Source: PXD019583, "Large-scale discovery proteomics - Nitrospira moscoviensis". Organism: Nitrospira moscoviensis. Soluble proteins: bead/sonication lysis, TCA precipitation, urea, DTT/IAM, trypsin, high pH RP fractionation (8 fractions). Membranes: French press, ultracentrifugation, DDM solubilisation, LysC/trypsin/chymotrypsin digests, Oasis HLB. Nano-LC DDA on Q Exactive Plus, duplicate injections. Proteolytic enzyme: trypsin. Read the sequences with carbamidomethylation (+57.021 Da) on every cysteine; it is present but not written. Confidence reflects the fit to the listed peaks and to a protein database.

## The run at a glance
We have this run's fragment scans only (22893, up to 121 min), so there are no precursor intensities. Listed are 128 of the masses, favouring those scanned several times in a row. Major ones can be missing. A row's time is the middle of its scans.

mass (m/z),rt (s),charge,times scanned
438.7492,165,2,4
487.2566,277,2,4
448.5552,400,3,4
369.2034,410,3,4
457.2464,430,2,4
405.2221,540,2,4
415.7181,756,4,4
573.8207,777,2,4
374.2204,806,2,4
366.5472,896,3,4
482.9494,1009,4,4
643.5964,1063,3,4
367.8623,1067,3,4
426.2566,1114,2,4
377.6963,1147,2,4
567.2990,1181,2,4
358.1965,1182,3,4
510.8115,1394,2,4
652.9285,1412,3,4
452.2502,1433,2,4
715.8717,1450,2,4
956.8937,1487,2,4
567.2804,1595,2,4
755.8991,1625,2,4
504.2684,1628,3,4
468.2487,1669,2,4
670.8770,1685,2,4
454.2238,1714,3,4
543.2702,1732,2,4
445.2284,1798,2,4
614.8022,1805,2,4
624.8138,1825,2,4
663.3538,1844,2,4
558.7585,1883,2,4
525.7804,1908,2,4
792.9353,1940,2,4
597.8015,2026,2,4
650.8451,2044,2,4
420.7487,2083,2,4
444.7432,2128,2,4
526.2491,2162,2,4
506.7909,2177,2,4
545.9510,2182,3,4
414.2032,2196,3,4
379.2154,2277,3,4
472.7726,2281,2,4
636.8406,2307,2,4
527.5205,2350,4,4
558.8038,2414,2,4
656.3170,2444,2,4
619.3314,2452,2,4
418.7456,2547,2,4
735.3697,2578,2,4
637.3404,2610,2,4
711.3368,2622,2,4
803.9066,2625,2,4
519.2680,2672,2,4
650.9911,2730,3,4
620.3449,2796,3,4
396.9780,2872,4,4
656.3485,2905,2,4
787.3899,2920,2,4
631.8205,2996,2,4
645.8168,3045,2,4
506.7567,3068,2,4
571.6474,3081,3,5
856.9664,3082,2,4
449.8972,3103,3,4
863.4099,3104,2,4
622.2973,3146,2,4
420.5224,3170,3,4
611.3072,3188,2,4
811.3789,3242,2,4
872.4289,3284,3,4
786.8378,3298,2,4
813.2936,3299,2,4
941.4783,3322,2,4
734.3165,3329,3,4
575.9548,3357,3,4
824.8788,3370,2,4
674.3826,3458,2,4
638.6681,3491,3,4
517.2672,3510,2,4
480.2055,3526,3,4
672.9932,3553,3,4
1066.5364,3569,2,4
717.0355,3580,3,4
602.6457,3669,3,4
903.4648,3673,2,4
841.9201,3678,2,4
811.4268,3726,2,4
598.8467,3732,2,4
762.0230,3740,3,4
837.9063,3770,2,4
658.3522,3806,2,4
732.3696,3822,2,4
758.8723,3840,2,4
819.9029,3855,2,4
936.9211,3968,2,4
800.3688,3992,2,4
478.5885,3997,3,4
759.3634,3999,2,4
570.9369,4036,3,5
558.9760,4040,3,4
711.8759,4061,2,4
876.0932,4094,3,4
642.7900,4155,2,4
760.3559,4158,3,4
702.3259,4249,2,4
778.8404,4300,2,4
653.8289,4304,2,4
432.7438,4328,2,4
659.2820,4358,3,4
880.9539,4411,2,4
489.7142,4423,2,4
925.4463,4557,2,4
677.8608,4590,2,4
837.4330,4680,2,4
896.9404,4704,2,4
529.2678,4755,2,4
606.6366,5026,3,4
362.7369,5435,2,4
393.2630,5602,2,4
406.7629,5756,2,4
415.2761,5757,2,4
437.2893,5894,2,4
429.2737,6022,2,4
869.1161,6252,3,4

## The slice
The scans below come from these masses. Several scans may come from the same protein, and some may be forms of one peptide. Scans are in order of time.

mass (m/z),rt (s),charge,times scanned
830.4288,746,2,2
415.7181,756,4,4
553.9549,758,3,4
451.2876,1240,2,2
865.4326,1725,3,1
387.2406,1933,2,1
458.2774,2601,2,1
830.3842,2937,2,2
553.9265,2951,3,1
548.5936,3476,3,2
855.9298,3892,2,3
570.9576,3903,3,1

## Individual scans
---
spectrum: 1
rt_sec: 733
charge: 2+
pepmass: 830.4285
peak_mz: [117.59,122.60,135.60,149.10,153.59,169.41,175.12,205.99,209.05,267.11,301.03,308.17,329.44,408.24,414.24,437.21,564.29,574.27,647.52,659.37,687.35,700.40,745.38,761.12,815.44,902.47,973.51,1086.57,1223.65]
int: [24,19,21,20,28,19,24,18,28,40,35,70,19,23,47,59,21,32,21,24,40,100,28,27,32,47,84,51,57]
Call: GLHEHLASN(deam)GTKPAAR (prob. 99%)
Interpreted peaks:
m/z 700.40: y7+
m/z 973.51: y10+
m/z 308.17: b3+
m/z 437.21: b4+
m/z 1223.65: y12+
m/z 902.47: y9+
m/z 414.24: y4+
m/z 267.11: int(HE)
m/z 687.35: b6+
m/z 815.44: y8+
m/z 574.27: b5+
m/z 745.38: y14++
m/z 175.12: y1+

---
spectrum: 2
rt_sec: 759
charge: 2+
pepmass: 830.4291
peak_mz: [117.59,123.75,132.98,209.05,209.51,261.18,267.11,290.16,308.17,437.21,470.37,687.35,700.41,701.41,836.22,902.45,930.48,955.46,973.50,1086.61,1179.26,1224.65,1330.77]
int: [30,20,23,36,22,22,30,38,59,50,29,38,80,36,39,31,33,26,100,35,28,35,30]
Same precursor as scan 1 and at about the same time. The peaks in common include scan 1's b3+, b4+, b6+, y7+, y9+ and y10+.
Call: GLHEHLASN(deam)GTKPAAR (prob. 90%)
Interpreted peaks:
m/z 973.50: y10+
m/z 700.41: y7+
m/z 308.17: b3+
m/z 437.21: b4+
m/z 687.35: b6+
m/z 290.16: b3-H2O+
m/z 1086.61: y11+
m/z 902.45: y9+
m/z 267.11: int(HE)

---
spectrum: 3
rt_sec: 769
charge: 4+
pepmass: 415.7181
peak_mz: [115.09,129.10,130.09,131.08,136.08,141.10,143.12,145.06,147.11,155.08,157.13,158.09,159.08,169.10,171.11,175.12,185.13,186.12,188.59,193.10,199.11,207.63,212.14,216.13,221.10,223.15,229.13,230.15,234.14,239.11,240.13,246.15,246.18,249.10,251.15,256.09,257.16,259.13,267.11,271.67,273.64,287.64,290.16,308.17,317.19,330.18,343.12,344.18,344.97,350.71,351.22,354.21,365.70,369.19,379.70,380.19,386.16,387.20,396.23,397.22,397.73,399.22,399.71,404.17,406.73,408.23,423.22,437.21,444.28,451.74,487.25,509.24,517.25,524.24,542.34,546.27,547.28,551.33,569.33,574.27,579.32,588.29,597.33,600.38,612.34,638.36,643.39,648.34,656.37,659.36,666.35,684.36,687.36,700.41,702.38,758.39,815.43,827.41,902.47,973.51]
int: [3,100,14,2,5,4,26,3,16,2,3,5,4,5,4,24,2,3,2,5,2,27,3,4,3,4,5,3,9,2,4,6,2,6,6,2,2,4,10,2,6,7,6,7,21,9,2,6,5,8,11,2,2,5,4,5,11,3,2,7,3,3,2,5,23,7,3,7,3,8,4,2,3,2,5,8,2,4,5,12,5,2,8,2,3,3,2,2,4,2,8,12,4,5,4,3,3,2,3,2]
The same neutral mass as scan 2, in a different charge state and at about the same time. The peaks in common include scan 2's b3+, b4+, b6+, y7+, y9+ and y10+.
Call: GLHEHLASN(deam)GTKPAAR (prob. 99%)
Interpreted peaks:
m/z 207.63: y4++
m/z 143.12: a2+
m/z 175.12: y1+
m/z 317.19: y3+
m/z 574.27: b5+
m/z 386.16: int(HEH-H2O)
m/z 234.14: y7+++
m/z 451.74: y9++
m/z 350.71: y7++
m/z 408.23: y8++
m/z 287.64: b5++
m/z 437.21: b4+
m/z 397.22: y4-NH3+
m/z 308.17: b3+
m/z 246.15: y2+
m/z 344.18: b6++
m/z 290.16: b3-H2O+
m/z 542.34: y5+
m/z 700.41: y7+
m/z 158.09: y1-NH3+
m/z 404.17: int(HEH)
m/z 380.19: int(LHE)
m/z 229.13: y2-NH3+
m/z 379.70: b7++
m/z 240.13: int(PAA)
m/z 687.36: b6+
m/z 487.25: y10++
m/z 171.11: b2+
m/z 399.22: y8-H2O++
m/z 902.47: y9+
m/z 517.25: int(LHEH)
m/z 423.22: b8++
m/z 815.43: y8+
m/z 758.39: b7+
m/z 643.39: y6+
m/z 396.23: y4-H2O+
m/z 973.51: y10+
m/z 271.67: y5++
m/z 827.41: b8-H2O+
m/z 659.36: a6+
m/z 509.24: b10++

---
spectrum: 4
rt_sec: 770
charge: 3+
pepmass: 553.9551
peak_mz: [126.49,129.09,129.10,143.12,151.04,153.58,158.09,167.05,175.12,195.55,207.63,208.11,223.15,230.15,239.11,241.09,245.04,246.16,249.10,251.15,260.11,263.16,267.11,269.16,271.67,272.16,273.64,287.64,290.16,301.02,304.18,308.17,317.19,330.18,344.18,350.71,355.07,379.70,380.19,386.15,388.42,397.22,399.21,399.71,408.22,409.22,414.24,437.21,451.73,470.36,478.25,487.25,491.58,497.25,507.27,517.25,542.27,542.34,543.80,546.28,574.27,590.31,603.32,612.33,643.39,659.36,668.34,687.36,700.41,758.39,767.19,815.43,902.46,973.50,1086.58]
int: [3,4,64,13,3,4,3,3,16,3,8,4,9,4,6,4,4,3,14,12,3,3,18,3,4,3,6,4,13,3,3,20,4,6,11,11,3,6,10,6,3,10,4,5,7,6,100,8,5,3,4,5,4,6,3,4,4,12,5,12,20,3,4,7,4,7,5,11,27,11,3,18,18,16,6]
Same neutral mass as scan 2, in a different charge state and at about the same time. The peaks in common include scan 2's b3+, b4+, b6+, y7+, y9+, y10+ and y11+.
Call: GLHEHLASN(deam)GTKPAAR (prob. 99%)
Interpreted peaks:
m/z 414.24: y4+
m/z 700.41: y7+
m/z 574.27: b5+
m/z 308.17: b3+
m/z 267.11: int(HE)
m/z 902.46: y9+
m/z 815.43: y8+
m/z 175.12: y1+
m/z 973.50: y10+
m/z 249.10: int(HE-H2O)
m/z 290.16: b3-H2O+
m/z 143.12: a2+
m/z 546.28: a5+
m/z 542.34: y5+
m/z 251.15: int(LH)
m/z 344.18: b6++
m/z 758.39: b7+
m/z 350.71: y7++
m/z 687.36: b6+
m/z 380.19: int(LHE)
m/z 397.22: y4-NH3+
m/z 223.15: int(LH-CO)
m/z 207.63: y4++
m/z 437.21: b4+
m/z 612.33: y12++
m/z 659.36: a6+
m/z 408.22: y8++
m/z 497.25: y14+++
m/z 1086.58: y11+
m/z 379.70: b7++
m/z 409.22: a4+
m/z 239.11: int(HE-CO)
m/z 399.71: y8-NH3++
m/z 487.25: y10++
m/z 451.73: y9++
m/z 668.34: y13-NH3++
m/z 543.80: y11++
m/z 643.39: y6+
m/z 317.19: y3+
m/z 230.15: int(TK)
m/z 517.25: int(LHEH)
m/z 478.25: y10-H2O++
m/z 271.67: y5++
m/z 603.32: y12-H2O++
m/z 287.64: b5++
m/z 399.21: y8-H2O++
m/z 263.16: y5-NH3++
m/z 246.16: y2+
m/z 272.16: int(LAS)
m/z 158.09: y1-NH3+

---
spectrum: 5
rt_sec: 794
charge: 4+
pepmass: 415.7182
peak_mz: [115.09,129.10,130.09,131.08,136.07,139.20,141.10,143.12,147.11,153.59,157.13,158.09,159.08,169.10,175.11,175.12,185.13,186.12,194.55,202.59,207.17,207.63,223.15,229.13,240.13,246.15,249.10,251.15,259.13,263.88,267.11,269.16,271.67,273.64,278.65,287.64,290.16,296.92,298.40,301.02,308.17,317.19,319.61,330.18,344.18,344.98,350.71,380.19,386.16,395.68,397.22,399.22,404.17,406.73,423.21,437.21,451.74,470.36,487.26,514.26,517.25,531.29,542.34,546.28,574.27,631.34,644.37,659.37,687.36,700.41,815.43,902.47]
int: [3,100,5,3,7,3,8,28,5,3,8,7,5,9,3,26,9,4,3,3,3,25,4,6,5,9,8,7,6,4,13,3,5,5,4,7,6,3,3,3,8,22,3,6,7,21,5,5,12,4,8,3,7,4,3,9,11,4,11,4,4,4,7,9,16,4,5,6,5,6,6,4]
The same neutral mass as scan 2, at another charge. The peaks in common include scan 2's b3+, b4+, b6+, y7+ and y9+.
Call: GLHEHLASN(deam)GTKPAAR (prob. 99%)
Interpreted peaks:
m/z 143.12: a2+
m/z 175.12: y1+
m/z 207.63: y4++
m/z 317.19: y3+
m/z 574.27: b5+
m/z 267.11: int(HE)
m/z 386.16: int(HEH-H2O)
m/z 487.26: y10++
m/z 451.74: y9++
m/z 437.21: b4+
m/z 169.10: int(PA)
m/z 246.15: y2+
m/z 185.13: int(LA)
m/z 546.28: a5+
m/z 249.10: int(HE-H2O)
m/z 157.13: int(LA-CO)
m/z 141.10: int(PA-CO)
m/z 397.22: y4-NH3+
m/z 308.17: b3+
m/z 287.64: b5++
m/z 251.15: int(LH)
m/z 344.18: b6++
m/z 404.17: int(HEH)
m/z 158.09: y1-NH3+
m/z 542.34: y5+
m/z 229.13: y2-NH3+
m/z 815.43: y8+
m/z 700.41: y7+
m/z 290.16: b3-H2O+
m/z 687.36: b6+
m/z 350.71: y7++
m/z 159.08: int(AS)
m/z 380.19: int(LHE)
m/z 240.13: int(PAA)
m/z 271.67: y5++
m/z 517.25: int(LHEH)
m/z 223.15: int(LH-CO)
m/z 902.47: y9+
m/z 131.08: int(AS-CO)
m/z 399.22: y8-H2O++
m/z 423.21: b8++

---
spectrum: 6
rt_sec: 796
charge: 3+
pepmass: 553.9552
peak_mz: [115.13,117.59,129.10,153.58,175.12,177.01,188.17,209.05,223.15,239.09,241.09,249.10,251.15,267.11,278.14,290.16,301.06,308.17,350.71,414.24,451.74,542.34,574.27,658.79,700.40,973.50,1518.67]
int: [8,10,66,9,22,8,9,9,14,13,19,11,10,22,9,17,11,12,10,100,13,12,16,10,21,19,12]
The same neutral mass as scan 5, in a different charge state and at about the same time. Shared peaks include scan 5's b3+, b5+, y1+, y5+, y7+, y7++ and y9++.
Call: GLHEHLASN(deam)GTKPAAR (prob. 90%)
Interpreted peaks:
m/z 414.24: y4+
m/z 175.12: y1+
m/z 267.11: int(HE)
m/z 700.40: y7+
m/z 973.50: y10+
m/z 290.16: b3-H2O+
m/z 574.27: b5+
m/z 223.15: int(LH-CO)
m/z 451.74: y9++
m/z 308.17: b3+
m/z 542.34: y5+
m/z 249.10: int(HE-H2O)
m/z 251.15: int(LH)
m/z 350.71: y7++

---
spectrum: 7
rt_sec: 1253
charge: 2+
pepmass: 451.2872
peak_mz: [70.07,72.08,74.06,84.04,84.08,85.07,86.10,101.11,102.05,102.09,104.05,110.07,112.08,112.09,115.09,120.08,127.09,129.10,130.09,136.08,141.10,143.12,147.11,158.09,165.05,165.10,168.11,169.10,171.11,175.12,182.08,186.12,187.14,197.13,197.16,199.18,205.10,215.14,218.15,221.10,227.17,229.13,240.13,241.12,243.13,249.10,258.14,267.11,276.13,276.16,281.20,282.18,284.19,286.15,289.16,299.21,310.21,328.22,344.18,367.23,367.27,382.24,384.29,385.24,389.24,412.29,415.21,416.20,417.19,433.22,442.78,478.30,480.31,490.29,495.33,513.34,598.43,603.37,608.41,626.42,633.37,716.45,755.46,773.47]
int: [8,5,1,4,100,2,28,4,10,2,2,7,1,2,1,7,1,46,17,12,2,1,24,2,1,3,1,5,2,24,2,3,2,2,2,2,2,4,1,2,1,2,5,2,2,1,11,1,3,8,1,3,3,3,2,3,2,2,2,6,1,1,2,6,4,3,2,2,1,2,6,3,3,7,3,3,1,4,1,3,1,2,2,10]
Call: KGLITIEK (prob. 99%)
Interpreted peaks:
m/z 84.08: K-NH3 immonium
m/z 129.10: y1-H2O+
m/z 86.10: L/I immonium
m/z 147.11: y1+
m/z 130.09: y1-NH3+
m/z 258.14: y2-H2O+
m/z 773.47: y7+
m/z 102.05: E immonium
m/z 276.16: y2+
m/z 490.29: y4+
m/z 442.78: p-NH3++
m/z 385.24: int(GLIT)
m/z 169.10: b2-NH3+
m/z 101.11: a1+
m/z 603.37: y5+
m/z 389.24: y3+
m/z 84.04: E-H2O immonium
m/z 284.19: int(GLI)
m/z 412.29: b4+
m/z 626.42: b6+
m/z 282.18: b3-NH3+
m/z 299.21: b3+
m/z 513.34: b5+
m/z 495.33: b5-H2O+
m/z 186.12: b2+
m/z 310.21: int(LIT-H2O)
m/z 716.45: y6+
m/z 384.29: a4+
m/z 328.22: int(LIT)
m/z 755.46: b7+
m/z 344.18: int(TIE)
m/z 74.06: T immonium
m/z 168.11: b2-H2O+
m/z 281.20: b3-H2O+
m/z 598.43: a6+
m/z 608.41: b6-H2O+

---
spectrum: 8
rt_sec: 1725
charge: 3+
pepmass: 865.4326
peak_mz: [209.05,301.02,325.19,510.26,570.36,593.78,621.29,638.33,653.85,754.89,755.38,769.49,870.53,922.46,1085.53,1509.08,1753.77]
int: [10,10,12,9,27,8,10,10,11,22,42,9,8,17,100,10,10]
Call: none found

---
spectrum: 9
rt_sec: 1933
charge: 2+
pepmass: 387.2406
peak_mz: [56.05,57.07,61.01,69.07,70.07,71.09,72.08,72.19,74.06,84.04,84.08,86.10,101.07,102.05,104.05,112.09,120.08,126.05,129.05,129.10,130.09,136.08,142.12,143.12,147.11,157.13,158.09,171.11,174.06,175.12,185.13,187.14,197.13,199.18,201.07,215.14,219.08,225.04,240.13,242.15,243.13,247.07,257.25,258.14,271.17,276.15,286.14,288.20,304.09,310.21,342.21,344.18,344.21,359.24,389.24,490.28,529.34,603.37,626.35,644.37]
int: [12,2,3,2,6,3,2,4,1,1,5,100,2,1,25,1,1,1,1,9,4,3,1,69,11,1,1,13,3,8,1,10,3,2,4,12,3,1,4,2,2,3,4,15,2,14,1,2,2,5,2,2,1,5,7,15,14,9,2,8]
Relative to scan 7, this peptide measures about 128.09 Da lighter. Recurring here: that scan's y1+, y2+, y3+, y4+ and y5+. Shifted by that mass: scan 7's b3+ to 171.11 (b2+ here).
Call: GLITIEK (prob. 99%)
Interpreted peaks:
m/z 86.10: L/I immonium
m/z 143.12: a2+
m/z 258.14: y2-H2O+
m/z 490.28: y4+
m/z 276.15: y2+
m/z 171.11: b2+
m/z 215.14: int(IT)
m/z 147.11: y1+
m/z 187.14: int(IT-CO)
m/z 603.37: y5+
m/z 129.10: y1-H2O+
m/z 389.24: y3+
m/z 84.08: K-NH3 immonium
m/z 130.09: y1-NH3+
m/z 197.13: int(IT-H2O)
m/z 344.18: int(TIE)
m/z 243.13: int(IE)
m/z 74.06: T immonium
m/z 102.05: E immonium
m/z 84.04: E-H2O immonium
Looks chimeric with: MDGLAIR/2 at m/z 388.21, with y1+ 175.12, b2+ 247.07, y2+ 288.20, b3+ 304.09, y3+ 359.24, y5+ 529.34, y6+ 644.37

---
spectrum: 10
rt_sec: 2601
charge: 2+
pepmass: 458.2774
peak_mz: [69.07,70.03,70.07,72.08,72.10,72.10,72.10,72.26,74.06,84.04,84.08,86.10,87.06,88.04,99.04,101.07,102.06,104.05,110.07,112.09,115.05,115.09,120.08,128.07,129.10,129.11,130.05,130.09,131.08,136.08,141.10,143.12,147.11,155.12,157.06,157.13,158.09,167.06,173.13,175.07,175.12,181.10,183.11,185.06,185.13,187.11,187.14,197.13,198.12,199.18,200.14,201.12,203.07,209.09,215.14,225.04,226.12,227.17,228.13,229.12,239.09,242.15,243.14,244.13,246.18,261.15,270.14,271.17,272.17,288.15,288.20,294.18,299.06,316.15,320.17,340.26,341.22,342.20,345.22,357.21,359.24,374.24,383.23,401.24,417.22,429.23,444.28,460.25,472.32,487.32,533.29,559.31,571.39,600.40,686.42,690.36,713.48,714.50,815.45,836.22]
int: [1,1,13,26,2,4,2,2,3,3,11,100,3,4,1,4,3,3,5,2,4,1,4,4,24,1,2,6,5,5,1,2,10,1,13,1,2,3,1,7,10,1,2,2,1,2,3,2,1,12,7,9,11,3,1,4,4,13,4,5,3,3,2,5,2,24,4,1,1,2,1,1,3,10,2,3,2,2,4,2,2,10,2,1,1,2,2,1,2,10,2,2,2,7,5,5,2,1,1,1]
Call: SDLLIINK (prob. 99%)
Interpreted peaks:
m/z 86.10: L/I immonium
m/z 129.10: y1-H2O+
m/z 261.15: y2+
m/z 203.07: b2+
m/z 84.08: K-NH3 immonium
m/z 316.15: b3+
m/z 374.24: y3+
m/z 147.11: y1+
m/z 487.32: y4+
m/z 175.07: a2+
m/z 600.40: y5+
m/z 130.09: y1-NH3+
m/z 244.13: y2-NH3+
m/z 88.04: D immonium
m/z 340.26: int(LLI)
m/z 87.06: N immonium
m/z 713.48: y6+
m/z 342.20: int(DLL)
m/z 288.15: a3+
m/z 243.14: y2-H2O+
m/z 185.06: b2-H2O+
m/z 429.23: b4+
m/z 357.21: y3-NH3+
m/z 401.24: a4+

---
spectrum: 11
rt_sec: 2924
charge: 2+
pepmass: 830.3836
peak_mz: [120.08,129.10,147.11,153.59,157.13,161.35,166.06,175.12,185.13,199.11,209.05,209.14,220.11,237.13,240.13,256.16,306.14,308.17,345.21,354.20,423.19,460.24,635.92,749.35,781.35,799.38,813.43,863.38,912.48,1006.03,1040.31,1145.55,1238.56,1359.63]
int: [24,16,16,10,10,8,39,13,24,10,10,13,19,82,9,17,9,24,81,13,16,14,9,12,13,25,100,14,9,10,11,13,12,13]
Call: VHANFDIPDEVM(ox)EK (prob. 90%)
Interpreted peaks:
m/z 237.13: b2+
m/z 799.38: y7-CH4SO+
m/z 308.17: b3+
m/z 120.08: F immonium
m/z 129.10: y1-H2O+
m/z 147.11: y1+
m/z 423.19: y3+
m/z 863.38: y7+
m/z 1359.63: y12-CH4SO+
m/z 209.14: a2+
m/z 1238.56: y10+

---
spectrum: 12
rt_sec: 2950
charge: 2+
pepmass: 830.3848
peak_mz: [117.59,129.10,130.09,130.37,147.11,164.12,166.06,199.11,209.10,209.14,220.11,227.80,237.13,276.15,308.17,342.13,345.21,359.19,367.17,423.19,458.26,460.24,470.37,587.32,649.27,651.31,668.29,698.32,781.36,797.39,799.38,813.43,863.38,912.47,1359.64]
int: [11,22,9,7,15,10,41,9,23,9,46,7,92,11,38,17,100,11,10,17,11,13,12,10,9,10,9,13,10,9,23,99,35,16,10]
The same precursor as scan 11 and at about the same time. Shared peaks include scan 11's b2+, b3+, y1+, y3+ and y7+.
Call: VHANFDIPDEVM(ox)EK (prob. 99%)
Interpreted peaks:
m/z 237.13: b2+
m/z 308.17: b3+
m/z 863.38: y7+
m/z 799.38: y7-CH4SO+
m/z 129.10: y1-H2O+
m/z 423.19: y3+
m/z 342.13: int(PDE)
m/z 147.11: y1+
m/z 458.26: y4-CH4SO+
m/z 359.19: y3-CH4SO+
m/z 276.15: y2+
m/z 1359.64: y12-CH4SO+
m/z 651.31: y5+
m/z 130.09: y1-NH3+
m/z 797.39: b7+
m/z 209.14: a2+
m/z 668.29: y11-NH3++

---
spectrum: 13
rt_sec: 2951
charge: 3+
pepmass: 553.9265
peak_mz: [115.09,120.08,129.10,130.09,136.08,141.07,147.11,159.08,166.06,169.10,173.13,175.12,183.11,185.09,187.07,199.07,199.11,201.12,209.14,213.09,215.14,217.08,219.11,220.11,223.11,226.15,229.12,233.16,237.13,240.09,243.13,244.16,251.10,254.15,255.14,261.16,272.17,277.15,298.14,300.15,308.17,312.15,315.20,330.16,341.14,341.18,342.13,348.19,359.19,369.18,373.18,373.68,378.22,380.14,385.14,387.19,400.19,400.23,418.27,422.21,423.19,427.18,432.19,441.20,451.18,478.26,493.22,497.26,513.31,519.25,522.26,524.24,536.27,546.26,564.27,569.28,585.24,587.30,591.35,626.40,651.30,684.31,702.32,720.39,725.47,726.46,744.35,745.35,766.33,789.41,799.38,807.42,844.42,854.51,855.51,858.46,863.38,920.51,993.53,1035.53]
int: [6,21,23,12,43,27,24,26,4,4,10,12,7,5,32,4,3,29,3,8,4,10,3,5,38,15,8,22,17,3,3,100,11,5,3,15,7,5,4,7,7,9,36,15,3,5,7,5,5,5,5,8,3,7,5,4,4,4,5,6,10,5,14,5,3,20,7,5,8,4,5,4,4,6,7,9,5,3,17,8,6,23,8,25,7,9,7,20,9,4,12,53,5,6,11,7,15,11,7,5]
Same neutral mass as scan 12, in a different charge state and at about the same time. Recurring here: scan 12's b2+, b3+, y1+, y3+, y5+ and y7+.
Call: VHANFDIPDEVM(ox)EK (prob. 99%)
Interpreted peaks:
m/z 147.11: y1+
m/z 684.31: b6+
m/z 129.10: y1-H2O+
m/z 120.08: F immonium
m/z 237.13: b2+
m/z 863.38: y7+
m/z 432.19: y7++
m/z 130.09: y1-NH3+
m/z 799.38: y7-CH4SO+
m/z 423.19: y3+
m/z 569.28: b5+
m/z 766.33: y6+
m/z 308.17: b3+
m/z 422.21: b4+
m/z 651.30: y5+
m/z 359.19: y3-CH4SO+
m/z 522.26: y4+
m/z 400.19: y7-CH4SO++
m/z 587.30: y5-CH4SO+
m/z 209.14: a2+
Looks chimeric with: ADLSEIYAPK/2 at m/z 553.79, with b2+ 187.07, y2+ 244.16, b3+ 300.15, y3+ 315.20, b4+ 387.19, y4+ 478.26, y5+ 591.35, y6+ 720.39, y7+ 807.42, y8+ 920.51, y9+ 1035.53

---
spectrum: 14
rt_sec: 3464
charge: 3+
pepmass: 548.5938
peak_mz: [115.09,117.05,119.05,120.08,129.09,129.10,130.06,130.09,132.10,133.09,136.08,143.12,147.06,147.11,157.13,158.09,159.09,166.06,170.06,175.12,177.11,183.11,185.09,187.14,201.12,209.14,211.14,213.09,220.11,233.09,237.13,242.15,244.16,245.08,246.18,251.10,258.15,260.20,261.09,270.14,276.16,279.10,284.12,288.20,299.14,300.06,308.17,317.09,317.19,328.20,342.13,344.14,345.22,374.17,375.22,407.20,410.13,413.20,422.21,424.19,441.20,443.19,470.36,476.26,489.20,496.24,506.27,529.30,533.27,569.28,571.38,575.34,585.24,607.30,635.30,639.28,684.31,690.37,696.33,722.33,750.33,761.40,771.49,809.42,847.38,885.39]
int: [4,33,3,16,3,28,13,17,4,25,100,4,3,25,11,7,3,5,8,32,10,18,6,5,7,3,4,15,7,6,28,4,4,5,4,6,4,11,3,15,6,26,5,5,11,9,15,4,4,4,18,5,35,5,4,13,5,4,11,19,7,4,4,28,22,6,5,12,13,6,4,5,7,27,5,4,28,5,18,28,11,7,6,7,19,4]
Relative to scan 11, this peptide measures about 15.99 Da lighter. Recurring here: scan 11's b2+, b3+ and y1+. Moved by the same mass: that scan's y3+ to 407.20, y7+ to 847.38.
Call: VHANFDIPDEVMEK (prob. 99%)
Interpreted peaks:
m/z 684.31: b6+
m/z 129.10: y1-H2O+
m/z 237.13: b2+
m/z 147.11: y1+
m/z 489.20: int(EVME)
m/z 424.19: y7++
m/z 847.38: y7+
m/z 342.13: int(PDE)
m/z 130.09: y1-NH3+
m/z 120.08: F immonium
m/z 308.17: b3+
m/z 407.20: y3+
m/z 422.21: b4+
m/z 750.33: y6+
m/z 441.20: int(DIPD)
m/z 496.24: b9-H2O++
m/z 569.28: b5+
m/z 276.16: y2+
m/z 344.14: int(DEV)
m/z 506.27: y4+
m/z 635.30: y5+
m/z 258.15: y2-H2O+
m/z 209.14: a2+

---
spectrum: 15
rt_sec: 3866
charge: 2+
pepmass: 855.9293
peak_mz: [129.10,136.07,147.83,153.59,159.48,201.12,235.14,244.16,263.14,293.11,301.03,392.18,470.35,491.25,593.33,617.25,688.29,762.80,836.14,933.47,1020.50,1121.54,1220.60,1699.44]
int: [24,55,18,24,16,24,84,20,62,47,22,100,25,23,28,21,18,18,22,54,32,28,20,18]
Call: VYEVVTSPQDFEAVK (prob. 99%)
Interpreted peaks:
m/z 392.18: b3+
m/z 235.14: a2+
m/z 263.14: b2+
m/z 136.07: Y immonium
m/z 933.47: y8+
m/z 293.11: int(YE)
m/z 1020.50: y9+
m/z 593.33: y5+
m/z 1121.54: y10+
m/z 201.12: int(VT)
m/z 129.10: y1-H2O+
m/z 491.25: b4+
m/z 617.25: int(PQDFE)
m/z 1220.60: y11+
m/z 688.29: int(PQDFEA)

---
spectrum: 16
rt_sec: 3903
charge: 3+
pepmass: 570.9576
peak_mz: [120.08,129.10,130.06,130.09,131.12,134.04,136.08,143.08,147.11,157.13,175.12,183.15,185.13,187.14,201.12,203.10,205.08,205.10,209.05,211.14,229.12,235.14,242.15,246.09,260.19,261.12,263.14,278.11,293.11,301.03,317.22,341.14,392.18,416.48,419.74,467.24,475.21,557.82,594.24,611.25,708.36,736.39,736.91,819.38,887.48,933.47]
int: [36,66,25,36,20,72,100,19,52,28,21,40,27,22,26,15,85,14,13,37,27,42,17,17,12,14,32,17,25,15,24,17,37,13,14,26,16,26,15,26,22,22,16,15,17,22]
Same neutral mass as scan 15, at another charge. The peaks in common include that scan's b2+, b3+ and y8+.
Call: VYEVVTSPQDFEAVK (prob. 90%)
Interpreted peaks:
m/z 136.08: Y immonium
m/z 129.10: y1-H2O+
m/z 147.11: y1+
m/z 235.14: a2+
m/z 392.18: b3+
m/z 120.08: F immonium
m/z 130.09: y1-NH3+
m/z 263.14: b2+
m/z 467.24: y8++
m/z 317.22: y3+
m/z 933.47: y8+
m/z 708.36: y6+
m/z 341.14: int(PQD)
m/z 819.38: y7-NH3+

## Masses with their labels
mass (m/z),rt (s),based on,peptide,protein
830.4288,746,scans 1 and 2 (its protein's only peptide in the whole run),GLHEHLASN(deam)GTKPAAR,aroQ (rests on one peptide)
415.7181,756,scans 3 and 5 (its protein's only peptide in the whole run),GLHEHLASN(deam)GTKPAAR,aroQ (rests on one peptide)
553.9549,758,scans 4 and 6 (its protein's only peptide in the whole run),GLHEHLASN(deam)GTKPAAR,aroQ (rests on one peptide)
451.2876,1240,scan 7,KGLITIEK,Probable transcriptional regulatory protein NITMOv2_0348 (A0A0K2G732)
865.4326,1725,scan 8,not assigned,-
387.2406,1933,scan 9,GLITIEK,Probable transcriptional regulatory protein NITMOv2_0348 (A0A0K2G732)
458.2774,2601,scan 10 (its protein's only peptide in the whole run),SDLLIINK,ureG (rests on one peptide)
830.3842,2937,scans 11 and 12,VHANFDIPDEVM(ox)EK,Probable transcriptional regulatory protein NITMOv2_0348 (A0A0K2G732)
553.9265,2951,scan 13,VHANFDIPDEVM(ox)EK,Probable transcriptional regulatory protein NITMOv2_0348 (A0A0K2G732)
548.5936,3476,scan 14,VHANFDIPDEVMEK,Probable transcriptional regulatory protein NITMOv2_0348 (A0A0K2G732)
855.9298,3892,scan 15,VYEVVTSPQDFEAVK,Probable transcriptional regulatory protein NITMOv2_0348 (A0A0K2G732)
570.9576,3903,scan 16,VYEVVTSPQDFEAVK,Probable transcriptional regulatory protein NITMOv2_0348 (A0A0K2G732)

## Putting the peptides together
- Scans 7, 9, 11, 12, 13, 14, 15 and 16: 4 peptides of Probable transcriptional regulatory protein NITMOv2_0348 (NITMOv2_0348, A0A0K2G732). These scans cover residues 136-143, 169-183 and 232-245 of its 252 residues.